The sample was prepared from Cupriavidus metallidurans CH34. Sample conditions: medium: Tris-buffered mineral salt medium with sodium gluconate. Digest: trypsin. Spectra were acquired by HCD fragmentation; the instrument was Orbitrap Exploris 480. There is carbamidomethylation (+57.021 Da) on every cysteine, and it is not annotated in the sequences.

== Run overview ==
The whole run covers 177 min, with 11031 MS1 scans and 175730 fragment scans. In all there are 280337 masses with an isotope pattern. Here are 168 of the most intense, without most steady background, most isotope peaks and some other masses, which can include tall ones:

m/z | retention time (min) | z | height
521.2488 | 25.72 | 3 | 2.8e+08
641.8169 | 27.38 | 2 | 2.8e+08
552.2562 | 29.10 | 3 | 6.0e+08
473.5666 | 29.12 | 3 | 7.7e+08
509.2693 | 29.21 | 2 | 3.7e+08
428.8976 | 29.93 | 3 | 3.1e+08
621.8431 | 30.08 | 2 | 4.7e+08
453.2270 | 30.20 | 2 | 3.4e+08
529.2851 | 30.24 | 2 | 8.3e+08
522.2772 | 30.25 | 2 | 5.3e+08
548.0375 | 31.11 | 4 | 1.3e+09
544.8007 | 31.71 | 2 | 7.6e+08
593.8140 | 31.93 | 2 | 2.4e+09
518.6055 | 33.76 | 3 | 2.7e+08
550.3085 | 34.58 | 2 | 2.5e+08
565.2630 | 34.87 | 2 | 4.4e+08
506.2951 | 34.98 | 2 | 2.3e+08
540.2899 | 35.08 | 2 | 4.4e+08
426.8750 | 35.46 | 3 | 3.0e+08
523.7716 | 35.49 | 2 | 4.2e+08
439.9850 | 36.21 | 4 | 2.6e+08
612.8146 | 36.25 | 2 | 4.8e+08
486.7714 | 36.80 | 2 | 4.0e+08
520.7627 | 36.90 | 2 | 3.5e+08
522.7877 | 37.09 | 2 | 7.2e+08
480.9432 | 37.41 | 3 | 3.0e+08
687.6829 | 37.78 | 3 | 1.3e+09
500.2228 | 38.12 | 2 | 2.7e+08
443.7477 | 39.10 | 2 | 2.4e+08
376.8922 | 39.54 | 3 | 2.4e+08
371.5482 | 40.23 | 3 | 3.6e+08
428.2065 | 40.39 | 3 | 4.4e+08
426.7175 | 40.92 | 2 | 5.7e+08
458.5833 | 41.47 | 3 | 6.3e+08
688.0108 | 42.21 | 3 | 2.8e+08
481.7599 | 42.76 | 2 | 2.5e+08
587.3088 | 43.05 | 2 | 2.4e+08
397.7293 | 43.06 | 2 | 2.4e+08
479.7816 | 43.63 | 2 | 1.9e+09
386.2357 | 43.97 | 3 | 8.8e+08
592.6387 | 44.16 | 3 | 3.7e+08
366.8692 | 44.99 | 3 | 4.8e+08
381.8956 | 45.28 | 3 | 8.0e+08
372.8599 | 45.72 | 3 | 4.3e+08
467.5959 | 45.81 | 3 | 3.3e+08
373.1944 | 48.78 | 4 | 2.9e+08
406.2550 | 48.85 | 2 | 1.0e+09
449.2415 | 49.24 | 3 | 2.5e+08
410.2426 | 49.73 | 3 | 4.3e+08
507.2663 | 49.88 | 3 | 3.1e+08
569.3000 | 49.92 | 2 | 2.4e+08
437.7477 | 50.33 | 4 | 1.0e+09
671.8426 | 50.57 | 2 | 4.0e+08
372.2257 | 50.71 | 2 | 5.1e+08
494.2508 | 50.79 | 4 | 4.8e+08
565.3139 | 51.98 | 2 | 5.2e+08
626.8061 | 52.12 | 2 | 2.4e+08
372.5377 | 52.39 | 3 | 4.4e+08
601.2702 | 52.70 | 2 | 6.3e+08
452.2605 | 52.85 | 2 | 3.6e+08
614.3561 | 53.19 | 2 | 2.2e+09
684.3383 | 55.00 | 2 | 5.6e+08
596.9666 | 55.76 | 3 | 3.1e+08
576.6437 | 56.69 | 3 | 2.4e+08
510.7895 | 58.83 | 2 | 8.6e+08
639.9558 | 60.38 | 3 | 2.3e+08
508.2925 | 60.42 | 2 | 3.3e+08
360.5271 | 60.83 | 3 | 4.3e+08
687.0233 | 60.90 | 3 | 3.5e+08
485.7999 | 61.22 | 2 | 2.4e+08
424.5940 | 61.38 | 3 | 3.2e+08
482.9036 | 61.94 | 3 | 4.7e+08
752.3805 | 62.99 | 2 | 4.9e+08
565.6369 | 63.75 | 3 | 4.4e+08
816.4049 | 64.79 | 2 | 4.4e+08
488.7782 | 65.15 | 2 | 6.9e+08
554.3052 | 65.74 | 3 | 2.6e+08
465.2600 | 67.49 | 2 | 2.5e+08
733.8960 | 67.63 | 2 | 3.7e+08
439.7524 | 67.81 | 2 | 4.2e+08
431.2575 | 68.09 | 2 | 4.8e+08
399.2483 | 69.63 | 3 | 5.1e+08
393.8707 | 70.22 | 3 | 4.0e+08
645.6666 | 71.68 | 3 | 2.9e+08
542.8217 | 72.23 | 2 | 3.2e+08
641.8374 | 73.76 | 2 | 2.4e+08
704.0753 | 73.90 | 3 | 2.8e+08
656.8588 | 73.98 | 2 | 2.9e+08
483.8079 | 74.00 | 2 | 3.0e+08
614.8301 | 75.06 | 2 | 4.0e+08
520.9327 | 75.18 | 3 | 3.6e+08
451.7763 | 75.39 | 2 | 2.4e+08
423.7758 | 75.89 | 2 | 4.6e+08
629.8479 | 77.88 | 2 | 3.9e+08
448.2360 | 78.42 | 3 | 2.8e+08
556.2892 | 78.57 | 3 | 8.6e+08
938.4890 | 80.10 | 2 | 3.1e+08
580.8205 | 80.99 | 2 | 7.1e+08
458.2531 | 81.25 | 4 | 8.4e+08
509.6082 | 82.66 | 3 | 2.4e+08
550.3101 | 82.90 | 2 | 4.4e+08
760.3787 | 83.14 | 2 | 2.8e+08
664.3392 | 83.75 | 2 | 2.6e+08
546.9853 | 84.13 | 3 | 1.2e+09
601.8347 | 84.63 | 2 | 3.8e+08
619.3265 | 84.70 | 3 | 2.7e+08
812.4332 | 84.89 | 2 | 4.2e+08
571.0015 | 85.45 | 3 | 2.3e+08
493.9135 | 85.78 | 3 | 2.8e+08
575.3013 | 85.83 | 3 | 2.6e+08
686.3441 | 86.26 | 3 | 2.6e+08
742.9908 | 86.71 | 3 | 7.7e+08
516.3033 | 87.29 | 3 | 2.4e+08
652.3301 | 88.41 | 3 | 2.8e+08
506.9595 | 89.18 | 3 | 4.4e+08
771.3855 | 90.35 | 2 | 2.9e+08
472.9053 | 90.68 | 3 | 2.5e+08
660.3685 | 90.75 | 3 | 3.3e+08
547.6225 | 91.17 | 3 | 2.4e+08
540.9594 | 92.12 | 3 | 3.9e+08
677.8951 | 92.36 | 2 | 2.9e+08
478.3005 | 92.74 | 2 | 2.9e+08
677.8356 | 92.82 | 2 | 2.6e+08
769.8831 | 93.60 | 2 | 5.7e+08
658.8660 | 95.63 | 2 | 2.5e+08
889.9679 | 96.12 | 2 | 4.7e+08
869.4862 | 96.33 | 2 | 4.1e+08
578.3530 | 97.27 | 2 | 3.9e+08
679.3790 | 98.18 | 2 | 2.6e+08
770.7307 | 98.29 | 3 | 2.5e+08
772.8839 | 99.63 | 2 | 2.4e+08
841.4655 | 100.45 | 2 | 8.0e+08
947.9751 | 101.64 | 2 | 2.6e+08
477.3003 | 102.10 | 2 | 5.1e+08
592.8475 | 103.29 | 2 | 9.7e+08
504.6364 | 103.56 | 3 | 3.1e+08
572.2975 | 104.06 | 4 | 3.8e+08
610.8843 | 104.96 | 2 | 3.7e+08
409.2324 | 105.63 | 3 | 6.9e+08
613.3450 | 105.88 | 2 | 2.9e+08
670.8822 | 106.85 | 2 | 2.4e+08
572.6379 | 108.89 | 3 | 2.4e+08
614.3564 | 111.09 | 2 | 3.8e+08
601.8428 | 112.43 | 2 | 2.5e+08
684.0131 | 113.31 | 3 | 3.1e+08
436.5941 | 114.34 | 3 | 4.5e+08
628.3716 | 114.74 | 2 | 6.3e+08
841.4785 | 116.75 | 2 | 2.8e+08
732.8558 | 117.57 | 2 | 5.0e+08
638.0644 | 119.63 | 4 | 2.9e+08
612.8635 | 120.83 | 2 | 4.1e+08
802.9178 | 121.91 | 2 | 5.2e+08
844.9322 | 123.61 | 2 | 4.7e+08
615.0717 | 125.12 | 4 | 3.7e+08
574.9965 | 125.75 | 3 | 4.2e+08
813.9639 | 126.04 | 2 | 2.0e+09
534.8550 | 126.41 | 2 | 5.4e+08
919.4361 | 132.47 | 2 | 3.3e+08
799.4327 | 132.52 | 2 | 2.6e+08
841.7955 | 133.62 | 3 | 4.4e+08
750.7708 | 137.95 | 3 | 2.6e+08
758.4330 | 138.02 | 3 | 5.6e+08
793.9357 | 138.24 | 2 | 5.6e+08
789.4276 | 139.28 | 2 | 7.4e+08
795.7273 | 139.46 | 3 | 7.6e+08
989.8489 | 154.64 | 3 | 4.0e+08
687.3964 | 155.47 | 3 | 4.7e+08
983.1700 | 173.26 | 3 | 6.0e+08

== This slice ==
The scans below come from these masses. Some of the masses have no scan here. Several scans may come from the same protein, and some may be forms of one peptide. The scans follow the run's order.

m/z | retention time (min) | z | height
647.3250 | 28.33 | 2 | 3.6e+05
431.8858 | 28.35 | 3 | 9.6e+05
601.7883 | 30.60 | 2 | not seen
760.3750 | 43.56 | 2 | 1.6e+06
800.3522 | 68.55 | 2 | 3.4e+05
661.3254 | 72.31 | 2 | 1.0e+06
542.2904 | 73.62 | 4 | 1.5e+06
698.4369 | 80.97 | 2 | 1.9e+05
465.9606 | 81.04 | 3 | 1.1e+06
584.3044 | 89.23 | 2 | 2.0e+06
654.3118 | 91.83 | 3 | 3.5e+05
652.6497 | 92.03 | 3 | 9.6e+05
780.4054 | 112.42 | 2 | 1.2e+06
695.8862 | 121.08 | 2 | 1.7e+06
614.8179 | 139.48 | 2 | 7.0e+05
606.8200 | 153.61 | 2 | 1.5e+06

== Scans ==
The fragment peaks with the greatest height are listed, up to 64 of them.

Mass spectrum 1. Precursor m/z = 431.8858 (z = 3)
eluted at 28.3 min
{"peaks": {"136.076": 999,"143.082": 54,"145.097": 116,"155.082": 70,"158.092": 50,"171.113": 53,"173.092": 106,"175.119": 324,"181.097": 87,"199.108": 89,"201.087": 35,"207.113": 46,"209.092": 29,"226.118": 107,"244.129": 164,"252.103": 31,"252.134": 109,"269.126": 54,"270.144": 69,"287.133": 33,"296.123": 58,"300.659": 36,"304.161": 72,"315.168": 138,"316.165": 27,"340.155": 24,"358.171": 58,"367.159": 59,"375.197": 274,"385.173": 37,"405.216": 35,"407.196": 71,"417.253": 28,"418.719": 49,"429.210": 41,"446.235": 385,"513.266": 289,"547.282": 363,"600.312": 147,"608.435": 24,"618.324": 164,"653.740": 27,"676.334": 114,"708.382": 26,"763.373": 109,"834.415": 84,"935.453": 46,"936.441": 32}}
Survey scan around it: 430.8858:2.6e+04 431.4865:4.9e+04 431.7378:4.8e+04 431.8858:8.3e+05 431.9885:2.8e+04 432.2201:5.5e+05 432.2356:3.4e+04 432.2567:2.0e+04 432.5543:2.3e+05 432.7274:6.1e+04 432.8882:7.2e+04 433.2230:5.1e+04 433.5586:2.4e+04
Hits:
1) KDPTAYATAAER (near certain)
Protein: Serine protein kinase (yeaG, Q1LGF4)
Peaks accounted for: Imm-Y = 136.076, y4+ = 446.235, y5+ = 547.282, y1+ = 175.119, b5+ = 513.266, y3+ = 375.197, y6+ = 618.324, b2+ = 244.129, y6-H2O+ = 600.312, ATAA internal = 315.168, TA-CO internal = 145.097, b6+ = 676.334, PTA-H2O internal = 252.134, y7-H2O+ = 763.373, b2-H2O+ = 226.118, TA internal = 173.092, PT internal = 199.108, PT-H2O internal = 181.097, y8-H2O+ = 834.415, y2+ = 304.161, TA-H2O internal = 155.082, PTA internal = 270.144, y3-NH3+ = 358.171, AA internal = 143.082, PT-CO internal = 171.113, y1-NH3+ = 158.092, y9-H2O+ = 935.453, y4-NH3+ = 429.210, DPTA internal = 385.173, y6-H2O++ = 300.659, AE internal = 201.087, y2-NH3+ = 287.133, y9-NH3+ = 936.441

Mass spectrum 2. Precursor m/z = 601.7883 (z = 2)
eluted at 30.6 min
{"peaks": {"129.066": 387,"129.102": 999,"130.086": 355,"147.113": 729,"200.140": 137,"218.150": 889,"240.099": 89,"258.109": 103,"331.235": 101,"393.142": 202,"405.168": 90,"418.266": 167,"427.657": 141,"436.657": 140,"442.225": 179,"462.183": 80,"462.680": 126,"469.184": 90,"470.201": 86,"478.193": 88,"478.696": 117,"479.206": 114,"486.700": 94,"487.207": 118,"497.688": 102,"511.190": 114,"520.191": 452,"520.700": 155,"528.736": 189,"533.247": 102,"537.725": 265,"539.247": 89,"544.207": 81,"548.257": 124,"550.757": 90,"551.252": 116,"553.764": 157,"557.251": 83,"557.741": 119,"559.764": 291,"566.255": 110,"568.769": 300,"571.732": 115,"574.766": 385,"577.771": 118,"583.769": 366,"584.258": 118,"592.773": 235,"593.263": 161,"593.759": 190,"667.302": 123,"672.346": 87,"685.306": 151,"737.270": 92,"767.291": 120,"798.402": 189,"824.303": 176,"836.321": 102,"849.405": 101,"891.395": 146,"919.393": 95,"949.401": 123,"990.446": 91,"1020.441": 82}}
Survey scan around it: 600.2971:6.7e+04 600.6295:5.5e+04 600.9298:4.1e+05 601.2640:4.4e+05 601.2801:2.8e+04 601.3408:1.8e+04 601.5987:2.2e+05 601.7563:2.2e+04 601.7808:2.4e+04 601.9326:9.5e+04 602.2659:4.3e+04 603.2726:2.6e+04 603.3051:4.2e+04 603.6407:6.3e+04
Hits:
1) EQFPPEQEAK (likely)
Protein: Serine protein kinase (yeaG, Q1LGF4), if the peptide is right
Peaks accounted for: y1-H2O+ = 129.102, y2+ = 218.150, y1+ = 147.113, y1-NH3+ = 130.086, prec-H2O++ = 592.773, y7+ = 798.402, y2-H2O+ = 200.140, b2+ = 258.109, b2-H2O+ = 240.099

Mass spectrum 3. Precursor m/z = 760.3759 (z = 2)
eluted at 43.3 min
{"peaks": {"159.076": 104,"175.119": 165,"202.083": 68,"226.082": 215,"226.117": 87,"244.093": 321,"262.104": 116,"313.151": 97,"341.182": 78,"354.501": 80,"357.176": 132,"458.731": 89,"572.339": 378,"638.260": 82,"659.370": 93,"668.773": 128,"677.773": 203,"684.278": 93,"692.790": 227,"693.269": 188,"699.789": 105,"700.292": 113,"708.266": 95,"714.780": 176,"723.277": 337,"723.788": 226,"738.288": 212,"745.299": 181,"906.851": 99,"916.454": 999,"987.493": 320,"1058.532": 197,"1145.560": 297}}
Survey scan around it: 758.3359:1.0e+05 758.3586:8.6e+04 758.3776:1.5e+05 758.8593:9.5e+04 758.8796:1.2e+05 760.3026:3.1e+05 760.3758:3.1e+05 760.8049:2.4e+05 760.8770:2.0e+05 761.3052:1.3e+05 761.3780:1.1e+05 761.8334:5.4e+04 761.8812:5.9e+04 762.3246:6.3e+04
Hits:
1) SSSLSAAPCSPNTLK (near certain)
Protein: Serine protein kinase (yeaG, Q1LGF4)
Peaks accounted for: y8+ = 916.454, y5+ = 572.339, b3-H2O+ = 244.093, y9+ = 987.493, y11+ = 1145.560, y10+ = 1058.532, b4-H2O+ = 357.176, b3+ = 262.104, SA internal = 159.076, PNT internal = 313.151, y6+ = 659.370, y8++ = 458.731

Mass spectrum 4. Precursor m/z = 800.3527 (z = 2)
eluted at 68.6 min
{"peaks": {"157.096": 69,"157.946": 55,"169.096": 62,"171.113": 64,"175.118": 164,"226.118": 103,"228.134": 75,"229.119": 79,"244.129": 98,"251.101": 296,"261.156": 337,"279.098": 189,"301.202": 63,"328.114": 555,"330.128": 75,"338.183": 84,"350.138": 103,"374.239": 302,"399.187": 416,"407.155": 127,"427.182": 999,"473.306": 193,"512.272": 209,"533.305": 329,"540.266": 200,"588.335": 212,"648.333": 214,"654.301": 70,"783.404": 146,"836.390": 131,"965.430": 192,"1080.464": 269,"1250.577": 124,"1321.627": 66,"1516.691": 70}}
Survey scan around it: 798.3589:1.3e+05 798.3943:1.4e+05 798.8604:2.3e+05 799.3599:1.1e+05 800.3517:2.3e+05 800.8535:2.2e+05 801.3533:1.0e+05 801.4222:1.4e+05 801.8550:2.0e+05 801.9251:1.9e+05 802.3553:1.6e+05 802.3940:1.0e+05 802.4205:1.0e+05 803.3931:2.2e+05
Hits:
1) DYAGIDEGMN(+0.98)GLSTR (near certain)
Protein: Serine protein kinase (yeaG, Q1LGF4)
Peaks accounted for: y5+ = 533.305, a2+ = 251.101, y10+ = 1080.464, y6+ = 648.333, y9+ = 965.430, b2+ = 279.098, y1+ = 175.118, y8+ = 836.390, b4+ = 407.155, y12+ = 1250.577, b3+ = 350.138, y13+ = 1321.627

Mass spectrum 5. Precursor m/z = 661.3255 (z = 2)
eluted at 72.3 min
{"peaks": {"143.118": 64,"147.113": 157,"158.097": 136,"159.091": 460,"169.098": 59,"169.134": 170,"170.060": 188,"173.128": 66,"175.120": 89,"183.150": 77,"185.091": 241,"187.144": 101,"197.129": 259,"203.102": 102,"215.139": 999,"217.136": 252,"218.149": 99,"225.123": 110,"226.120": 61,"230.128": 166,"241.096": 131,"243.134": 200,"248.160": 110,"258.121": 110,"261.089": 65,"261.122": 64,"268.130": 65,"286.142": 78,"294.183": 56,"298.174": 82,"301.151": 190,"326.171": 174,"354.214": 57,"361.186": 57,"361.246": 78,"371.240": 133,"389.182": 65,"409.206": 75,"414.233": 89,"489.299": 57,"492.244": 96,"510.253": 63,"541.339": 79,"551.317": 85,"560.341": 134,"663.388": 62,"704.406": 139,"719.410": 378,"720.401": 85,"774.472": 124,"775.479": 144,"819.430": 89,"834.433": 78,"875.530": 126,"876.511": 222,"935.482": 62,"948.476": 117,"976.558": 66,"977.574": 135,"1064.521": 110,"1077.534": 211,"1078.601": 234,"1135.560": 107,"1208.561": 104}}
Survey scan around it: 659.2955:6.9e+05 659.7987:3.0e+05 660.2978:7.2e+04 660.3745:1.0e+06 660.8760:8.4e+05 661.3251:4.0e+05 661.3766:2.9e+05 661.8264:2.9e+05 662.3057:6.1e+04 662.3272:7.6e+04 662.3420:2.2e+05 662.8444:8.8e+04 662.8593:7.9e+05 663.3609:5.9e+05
Hits:
1) IMEEDYGIPVR (very likely)
Protein: Serine protein kinase (yeaG, Q1LGF4)
Peaks accounted for: a2+ = 217.136, y9+ = 1077.534, y6+ = 704.406, y3+ = 371.240, y8+ = 948.476, y10+ = 1208.561, y1+ = 175.120, y7+ = 819.430, y5+ = 541.339, y3-NH3+ = 354.214
Probably co-isolated: EITTTITAQITK, 2+, precursor 660.37. Ions: y1+ = 147.113, b2+ = 243.134, y2+ = 248.160, y3+ = 361.246, y4+ = 489.299, y5+ = 560.341, y7+ = 774.472

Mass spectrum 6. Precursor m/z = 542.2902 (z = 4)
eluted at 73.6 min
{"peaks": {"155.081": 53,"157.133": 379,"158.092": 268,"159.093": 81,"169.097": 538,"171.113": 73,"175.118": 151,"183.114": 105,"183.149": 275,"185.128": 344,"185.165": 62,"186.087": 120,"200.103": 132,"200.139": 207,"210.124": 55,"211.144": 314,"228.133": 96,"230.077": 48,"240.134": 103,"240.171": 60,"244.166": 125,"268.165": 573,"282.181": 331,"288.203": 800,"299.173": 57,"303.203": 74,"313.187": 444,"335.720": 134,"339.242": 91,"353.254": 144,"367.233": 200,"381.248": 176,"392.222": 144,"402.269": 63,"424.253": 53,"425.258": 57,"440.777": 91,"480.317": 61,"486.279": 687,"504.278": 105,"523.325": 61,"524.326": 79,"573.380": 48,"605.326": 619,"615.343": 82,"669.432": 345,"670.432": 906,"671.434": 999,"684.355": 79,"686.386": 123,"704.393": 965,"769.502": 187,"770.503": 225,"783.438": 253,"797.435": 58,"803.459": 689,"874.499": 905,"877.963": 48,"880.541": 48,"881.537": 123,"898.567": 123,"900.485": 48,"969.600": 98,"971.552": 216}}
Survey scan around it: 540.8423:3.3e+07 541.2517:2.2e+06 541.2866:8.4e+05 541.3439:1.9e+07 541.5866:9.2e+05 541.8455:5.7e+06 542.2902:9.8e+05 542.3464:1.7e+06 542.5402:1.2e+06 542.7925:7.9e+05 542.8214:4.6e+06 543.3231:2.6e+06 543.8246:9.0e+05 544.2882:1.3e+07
Hits:
1) NALNDELEKVEKPAGISNPK (very likely)
Protein: Serine protein kinase (yeaG, Q1LGF4)
Peaks accounted for: a2+ = 158.092, y8+ = 783.438, y8++ = 392.222, y2+ = 244.166, y7+ = 686.386, b2+ = 186.087, y6+ = 615.343, b3+ = 299.173
Probably co-isolated: LPAVVTTDLR, 2+, precursor 542.82. Ions: y1+ = 175.118, b2+ = 211.144, b3+ = 282.181, y2+ = 288.203, b4+ = 381.248, b5+ = 480.317, y4+ = 504.278, y5+ = 605.326, y6+ = 704.393, y7+ = 803.459, y8+ = 874.499, y9+ = 971.552

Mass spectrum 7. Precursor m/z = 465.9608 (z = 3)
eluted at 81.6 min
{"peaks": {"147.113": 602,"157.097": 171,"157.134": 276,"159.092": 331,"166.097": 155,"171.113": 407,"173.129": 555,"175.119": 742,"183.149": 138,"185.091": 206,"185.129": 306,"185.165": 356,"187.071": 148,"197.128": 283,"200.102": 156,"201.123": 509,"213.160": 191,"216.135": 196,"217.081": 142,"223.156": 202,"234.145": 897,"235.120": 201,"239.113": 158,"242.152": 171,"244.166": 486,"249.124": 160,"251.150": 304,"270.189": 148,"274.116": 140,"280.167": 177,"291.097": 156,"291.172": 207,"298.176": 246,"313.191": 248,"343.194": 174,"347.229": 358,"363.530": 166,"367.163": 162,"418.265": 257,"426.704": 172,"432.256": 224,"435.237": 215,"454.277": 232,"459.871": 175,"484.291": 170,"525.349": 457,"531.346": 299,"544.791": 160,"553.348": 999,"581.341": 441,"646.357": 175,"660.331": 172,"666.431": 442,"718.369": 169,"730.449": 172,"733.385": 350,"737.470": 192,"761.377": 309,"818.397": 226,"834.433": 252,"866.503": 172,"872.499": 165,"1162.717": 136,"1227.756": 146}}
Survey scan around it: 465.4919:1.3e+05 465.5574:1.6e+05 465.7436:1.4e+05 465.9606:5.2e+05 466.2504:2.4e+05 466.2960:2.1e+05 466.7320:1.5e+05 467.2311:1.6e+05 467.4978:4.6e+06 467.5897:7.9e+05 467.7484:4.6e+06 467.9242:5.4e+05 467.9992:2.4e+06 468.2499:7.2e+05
Hits:
1) LRPSVLAQIAISK (near certain)
Protein: Serine protein kinase (yeaG, Q1LGF4)
Peaks accounted for: b5+ = 553.348, y2+ = 234.145, b3-H2O++ = 175.119, y1+ = 147.113, y4-NH3++ = 201.123, a5+ = 525.349, b6+ = 666.431, y3+ = 347.229, y5+ = 531.346, y4+ = 418.265, b4+ = 454.277, y2-H2O+ = 216.135, b7+ = 737.470, y7+ = 730.449, b2+ = 270.189, b11+ = 1162.717

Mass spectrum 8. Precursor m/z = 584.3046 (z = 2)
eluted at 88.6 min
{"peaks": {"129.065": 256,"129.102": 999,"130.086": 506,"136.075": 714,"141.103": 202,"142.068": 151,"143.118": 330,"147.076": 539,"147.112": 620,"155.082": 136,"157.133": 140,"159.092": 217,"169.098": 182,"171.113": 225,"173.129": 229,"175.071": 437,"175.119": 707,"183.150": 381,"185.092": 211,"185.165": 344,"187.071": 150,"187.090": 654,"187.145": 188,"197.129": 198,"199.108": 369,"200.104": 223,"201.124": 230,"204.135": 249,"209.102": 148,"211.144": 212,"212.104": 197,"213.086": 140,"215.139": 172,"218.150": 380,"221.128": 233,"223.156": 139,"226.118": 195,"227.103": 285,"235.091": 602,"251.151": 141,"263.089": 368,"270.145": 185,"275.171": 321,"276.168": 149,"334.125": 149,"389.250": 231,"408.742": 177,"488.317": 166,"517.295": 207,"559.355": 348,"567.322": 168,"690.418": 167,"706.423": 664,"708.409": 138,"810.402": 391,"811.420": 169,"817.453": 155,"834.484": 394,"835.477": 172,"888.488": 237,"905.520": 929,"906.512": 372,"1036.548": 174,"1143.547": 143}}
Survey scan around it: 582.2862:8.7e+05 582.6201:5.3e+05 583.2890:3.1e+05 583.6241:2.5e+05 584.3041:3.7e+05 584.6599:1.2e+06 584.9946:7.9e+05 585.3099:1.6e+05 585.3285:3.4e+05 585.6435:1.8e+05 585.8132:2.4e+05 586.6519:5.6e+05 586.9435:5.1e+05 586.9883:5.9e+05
Hits:
1) MMAQFAVLTR (near certain)
Protein: Serine protein kinase (yeaG, Q1LGF4)
Peaks accounted for: y8+ = 905.520, y1+ = 175.119, y6+ = 706.423, a2+ = 235.091, y7+ = 834.484, b2+ = 263.089, y5+ = 559.355, y8-NH3+ = 888.488, y3+ = 389.250, y7-H2O++ = 408.742, y4+ = 488.317, y7-NH3+ = 817.453, y2+ = 276.168, b3+ = 334.125

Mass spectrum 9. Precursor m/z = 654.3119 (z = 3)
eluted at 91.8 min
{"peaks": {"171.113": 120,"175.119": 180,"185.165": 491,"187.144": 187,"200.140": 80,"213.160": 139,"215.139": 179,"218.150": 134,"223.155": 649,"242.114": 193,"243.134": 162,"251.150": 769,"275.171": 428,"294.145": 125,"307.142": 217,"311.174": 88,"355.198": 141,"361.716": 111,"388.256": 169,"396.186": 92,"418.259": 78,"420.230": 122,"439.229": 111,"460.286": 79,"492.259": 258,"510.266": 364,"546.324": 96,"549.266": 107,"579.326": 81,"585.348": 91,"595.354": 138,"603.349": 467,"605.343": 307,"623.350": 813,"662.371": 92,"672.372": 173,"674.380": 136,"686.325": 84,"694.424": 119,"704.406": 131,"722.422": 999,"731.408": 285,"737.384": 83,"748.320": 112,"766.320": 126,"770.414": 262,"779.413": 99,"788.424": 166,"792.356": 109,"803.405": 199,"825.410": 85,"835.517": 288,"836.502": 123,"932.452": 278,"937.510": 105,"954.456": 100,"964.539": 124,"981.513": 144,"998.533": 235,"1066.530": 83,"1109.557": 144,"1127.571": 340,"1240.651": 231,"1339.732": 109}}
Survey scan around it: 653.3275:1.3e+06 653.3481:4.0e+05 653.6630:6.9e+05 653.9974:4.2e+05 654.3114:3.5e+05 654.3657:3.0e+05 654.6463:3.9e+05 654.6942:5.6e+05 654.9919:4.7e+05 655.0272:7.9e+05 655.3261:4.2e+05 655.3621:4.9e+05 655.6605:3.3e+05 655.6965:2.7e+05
Hits:
1) KEEEYSIQEYLEICK (very likely)
Protein: Serine protein kinase (yeaG, Q1LGF4)
Peaks accounted for: y2+ = 307.142, b6+ = 766.320, y3+ = 420.230, y4+ = 549.266, y7+ = 954.456, y6+ = 825.410

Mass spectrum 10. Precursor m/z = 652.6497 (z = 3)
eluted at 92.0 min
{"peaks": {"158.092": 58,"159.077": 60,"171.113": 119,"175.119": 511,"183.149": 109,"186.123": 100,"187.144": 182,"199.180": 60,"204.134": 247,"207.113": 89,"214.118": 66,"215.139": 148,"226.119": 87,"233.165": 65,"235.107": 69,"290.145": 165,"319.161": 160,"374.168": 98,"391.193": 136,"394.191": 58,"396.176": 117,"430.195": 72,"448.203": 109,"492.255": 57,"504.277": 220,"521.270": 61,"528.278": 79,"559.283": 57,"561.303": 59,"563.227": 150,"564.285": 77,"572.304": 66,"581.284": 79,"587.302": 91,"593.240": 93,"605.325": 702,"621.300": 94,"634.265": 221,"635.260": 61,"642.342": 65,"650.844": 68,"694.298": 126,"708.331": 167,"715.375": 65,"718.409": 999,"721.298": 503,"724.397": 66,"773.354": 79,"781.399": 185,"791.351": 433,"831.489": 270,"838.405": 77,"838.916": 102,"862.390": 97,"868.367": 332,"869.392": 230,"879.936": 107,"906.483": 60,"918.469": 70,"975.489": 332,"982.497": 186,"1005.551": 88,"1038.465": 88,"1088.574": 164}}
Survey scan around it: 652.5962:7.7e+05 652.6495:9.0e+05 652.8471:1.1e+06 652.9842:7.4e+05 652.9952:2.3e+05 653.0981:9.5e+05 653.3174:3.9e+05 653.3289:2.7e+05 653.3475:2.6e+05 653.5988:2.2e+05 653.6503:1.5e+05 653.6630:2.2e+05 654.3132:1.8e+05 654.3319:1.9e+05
Hits:
1) GSPIHESPLGLFSADEDGK (near certain)
Protein: Serine protein kinase (yeaG, Q1LGF4)
Peaks accounted for: y7+ = 721.298, b10+ = 975.489, y8+ = 868.367, y2+ = 204.134, y6+ = 634.265, b7+ = 708.331, b11+ = 1088.574, y3+ = 319.161, y5+ = 563.227, y4+ = 448.203, y2-H2O+ = 186.123, b6+ = 621.300, y10+ = 1038.465, y4-H2O+ = 430.195, b9+ = 918.469, a3+ = 214.118, b8-H2O++ = 394.191, b5+ = 492.255

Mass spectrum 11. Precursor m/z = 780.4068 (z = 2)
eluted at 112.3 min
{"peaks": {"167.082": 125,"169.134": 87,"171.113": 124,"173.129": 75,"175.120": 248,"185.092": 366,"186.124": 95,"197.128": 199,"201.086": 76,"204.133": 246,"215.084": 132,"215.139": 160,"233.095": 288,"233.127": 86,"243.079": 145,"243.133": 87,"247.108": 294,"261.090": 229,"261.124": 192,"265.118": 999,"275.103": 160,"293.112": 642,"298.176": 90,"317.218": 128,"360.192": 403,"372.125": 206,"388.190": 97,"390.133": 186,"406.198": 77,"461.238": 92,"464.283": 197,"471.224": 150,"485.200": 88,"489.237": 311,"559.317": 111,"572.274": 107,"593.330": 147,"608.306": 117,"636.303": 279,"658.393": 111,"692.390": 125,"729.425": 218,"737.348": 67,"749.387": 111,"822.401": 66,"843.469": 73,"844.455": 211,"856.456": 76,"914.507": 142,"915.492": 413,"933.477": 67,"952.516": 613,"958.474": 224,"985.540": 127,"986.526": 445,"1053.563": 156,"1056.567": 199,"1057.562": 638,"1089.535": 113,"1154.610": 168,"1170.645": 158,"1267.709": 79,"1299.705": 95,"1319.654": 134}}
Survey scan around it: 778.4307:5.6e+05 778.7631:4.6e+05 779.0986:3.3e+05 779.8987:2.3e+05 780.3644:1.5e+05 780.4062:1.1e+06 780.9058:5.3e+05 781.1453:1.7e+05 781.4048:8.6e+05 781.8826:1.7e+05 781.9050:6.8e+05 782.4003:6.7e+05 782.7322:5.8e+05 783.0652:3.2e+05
Hits:
1) EYLTTPYVEFIGK (near certain)
Protein: Serine protein kinase (yeaG, Q1LGF4)
Peaks accounted for: a2+ = 265.118, b2+ = 293.112, y8+ = 952.516, PYV internal = 360.192, b4-H2O+ = 489.237, PYVEF internal = 636.303, y2+ = 204.133, y4+ = 464.283, y10+ = 1154.610, b2-H2O+ = 275.103, y9+ = 1053.563, y5+ = 593.330, y3+ = 317.218, PYVEFI internal = 749.387, b3-H2O+ = 388.190, y2-H2O+ = 186.124, TPYV internal = 461.238, b3+ = 406.198
Probably co-isolated: EMEIAAANAVAELAR, 2+, precursor 779.90. Ions: y1+ = 175.120, b2+ = 261.090, b3+ = 390.133, y5+ = 559.317, y6+ = 658.393, y7+ = 729.425, y8+ = 843.469, y9+ = 914.507, y10+ = 985.540

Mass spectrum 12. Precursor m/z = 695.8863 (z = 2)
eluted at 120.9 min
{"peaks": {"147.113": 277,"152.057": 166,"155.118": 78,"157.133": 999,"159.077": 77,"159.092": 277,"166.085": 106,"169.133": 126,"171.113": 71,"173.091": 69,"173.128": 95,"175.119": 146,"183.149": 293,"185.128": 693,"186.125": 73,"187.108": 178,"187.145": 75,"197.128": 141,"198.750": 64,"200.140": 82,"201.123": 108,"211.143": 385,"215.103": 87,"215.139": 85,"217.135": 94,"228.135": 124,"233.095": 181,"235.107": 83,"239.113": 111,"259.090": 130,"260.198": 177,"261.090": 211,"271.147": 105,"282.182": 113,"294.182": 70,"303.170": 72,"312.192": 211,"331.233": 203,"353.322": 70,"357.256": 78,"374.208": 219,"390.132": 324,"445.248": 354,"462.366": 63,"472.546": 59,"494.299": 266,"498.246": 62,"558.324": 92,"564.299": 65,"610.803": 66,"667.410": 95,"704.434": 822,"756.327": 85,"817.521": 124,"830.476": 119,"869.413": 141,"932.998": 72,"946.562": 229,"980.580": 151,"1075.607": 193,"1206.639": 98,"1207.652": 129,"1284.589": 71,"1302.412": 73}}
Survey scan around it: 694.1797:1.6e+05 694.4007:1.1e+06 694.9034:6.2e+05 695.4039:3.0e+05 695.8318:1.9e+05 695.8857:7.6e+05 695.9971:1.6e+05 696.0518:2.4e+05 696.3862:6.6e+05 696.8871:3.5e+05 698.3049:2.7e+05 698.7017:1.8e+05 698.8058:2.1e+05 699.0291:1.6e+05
Hits:
1) ALMEEIPIYALK (near certain)
Protein: Serine protein kinase (yeaG, Q1LGF4)
Peaks accounted for: a2+ = 157.133, y6+ = 704.434, b2+ = 185.128, PIYA internal = 445.248, MEE internal = 390.132, y1+ = 147.113, y4+ = 494.299, y8+ = 946.562, PIY internal = 374.208, y3+ = 331.233, y9+ = 1075.607, y2+ = 260.198, y10+ 13C = 1207.652, y7+ = 817.521, y10+ = 1206.639

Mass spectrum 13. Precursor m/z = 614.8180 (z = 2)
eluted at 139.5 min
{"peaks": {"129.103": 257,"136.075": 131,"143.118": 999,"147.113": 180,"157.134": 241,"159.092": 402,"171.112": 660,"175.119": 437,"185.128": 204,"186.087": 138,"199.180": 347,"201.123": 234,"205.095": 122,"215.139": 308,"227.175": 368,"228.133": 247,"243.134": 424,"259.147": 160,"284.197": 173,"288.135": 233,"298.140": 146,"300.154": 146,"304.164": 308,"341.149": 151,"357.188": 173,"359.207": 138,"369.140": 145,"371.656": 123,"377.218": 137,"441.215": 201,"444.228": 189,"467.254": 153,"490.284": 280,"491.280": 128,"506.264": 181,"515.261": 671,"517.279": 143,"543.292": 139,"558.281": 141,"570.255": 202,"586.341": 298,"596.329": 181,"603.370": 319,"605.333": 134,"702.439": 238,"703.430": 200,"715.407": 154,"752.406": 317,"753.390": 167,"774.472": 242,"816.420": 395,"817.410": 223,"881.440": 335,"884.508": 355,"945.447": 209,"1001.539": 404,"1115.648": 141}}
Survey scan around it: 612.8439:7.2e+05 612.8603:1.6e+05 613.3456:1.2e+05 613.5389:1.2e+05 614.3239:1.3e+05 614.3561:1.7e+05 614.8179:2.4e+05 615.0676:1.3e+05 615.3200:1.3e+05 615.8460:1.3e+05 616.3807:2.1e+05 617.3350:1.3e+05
Hits:
1) GLLEFVEM(+15.99)FK (near certain)
Protein: Serine protein kinase (yeaG, Q1LGF4)
Peaks accounted for: a2+ = 143.118, b2+ = 171.112, y7-CH4SO+ = 881.440, y1-H2O+ = 129.103, y7+ = 945.447, y4+ = 570.255, y3+ = 441.215, y4-CH4SO+ = 506.264, y1+ = 147.113, b3+ = 284.197, y3-CH4SO+ = 377.218, y5-CH4SO+ = 605.333

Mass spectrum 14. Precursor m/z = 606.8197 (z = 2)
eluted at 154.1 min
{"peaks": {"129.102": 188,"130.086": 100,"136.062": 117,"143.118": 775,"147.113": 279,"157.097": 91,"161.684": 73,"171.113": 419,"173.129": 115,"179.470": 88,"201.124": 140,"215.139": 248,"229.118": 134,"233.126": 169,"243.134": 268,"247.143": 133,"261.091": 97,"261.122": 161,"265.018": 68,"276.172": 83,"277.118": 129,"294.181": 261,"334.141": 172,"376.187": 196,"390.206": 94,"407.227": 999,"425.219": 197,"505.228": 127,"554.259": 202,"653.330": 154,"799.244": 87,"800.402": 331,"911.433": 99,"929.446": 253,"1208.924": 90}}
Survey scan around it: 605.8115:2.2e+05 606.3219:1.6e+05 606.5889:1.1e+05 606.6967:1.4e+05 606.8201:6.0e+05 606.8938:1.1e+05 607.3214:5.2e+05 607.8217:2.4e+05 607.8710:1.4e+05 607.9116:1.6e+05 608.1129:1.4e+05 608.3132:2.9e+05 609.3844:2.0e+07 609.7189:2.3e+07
Compared with scan 13, the neutral mass is about 16.00 Da lighter. Shared peaks include scan 13's b2+ and y1+. Shifted by that mass: scan 13's y3+ to 425.219, y4+ to 554.259, y7+ to 929.446.
Hits:
1) GLLEFVEMFK (near certain)
Protein: Serine protein kinase (yeaG, Q1LGF4)
Peaks accounted for: a2+ = 143.118, b2+ = 171.113, y6+ = 800.402, y1+ = 147.113, LE internal = 243.134, y2+ = 294.181, y7+ = 929.446, LE-CO internal = 215.139, y4+ = 554.259, y3+ = 425.219, EFV internal = 376.187, y1-H2O+ = 129.102, y5+ = 653.330, VE-CO internal = 201.124, VE internal = 229.118, FV internal = 247.143, EF internal = 277.118, EFVE internal = 505.228, y1-NH3+ = 130.086, y7-H2O+ = 911.433, EM internal = 261.091, y2-H2O+ = 276.172

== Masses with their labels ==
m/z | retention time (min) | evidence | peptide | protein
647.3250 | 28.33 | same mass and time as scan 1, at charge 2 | KDPTAYATAAER | yeaG
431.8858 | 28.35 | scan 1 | KDPTAYATAAER | yeaG
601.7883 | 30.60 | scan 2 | EQFPPEQEAK (uncertain) | yeaG, if the peptide is right
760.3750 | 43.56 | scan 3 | SSSLSAAPCSPNTLK | yeaG
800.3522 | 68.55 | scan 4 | DYAGIDEGMN(+0.98)GLSTR | yeaG
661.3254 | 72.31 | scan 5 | IMEEDYGIPVR | yeaG
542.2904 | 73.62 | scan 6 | NALNDELEKVEKPAGISNPK | yeaG
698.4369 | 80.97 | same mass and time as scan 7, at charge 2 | LRPSVLAQIAISK | yeaG
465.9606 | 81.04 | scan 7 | LRPSVLAQIAISK | yeaG
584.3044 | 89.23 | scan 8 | MMAQFAVLTR | yeaG
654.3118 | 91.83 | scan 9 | KEEEYSIQEYLEICK | yeaG
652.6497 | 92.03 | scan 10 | GSPIHESPLGLFSADEDGK | yeaG
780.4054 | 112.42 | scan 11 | EYLTTPYVEFIGK | yeaG
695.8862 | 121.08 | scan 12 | ALMEEIPIYALK | yeaG
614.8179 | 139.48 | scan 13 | GLLEFVEM(+15.99)FK | yeaG
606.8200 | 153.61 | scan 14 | GLLEFVEMFK | yeaG

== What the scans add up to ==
- Scans 1, 3, 4, 5, 6, 7, 8, 9, 10, 11, 12, 13 and 14: 12 peptides of Serine protein kinase (yeaG, Q1LGF4). These scans cover residues 15-41, 125-166, 195-207, 253-262, 344-368, 404-418, 469-481 and 527-546 of its 640 residues. Scan 2 may belong here too.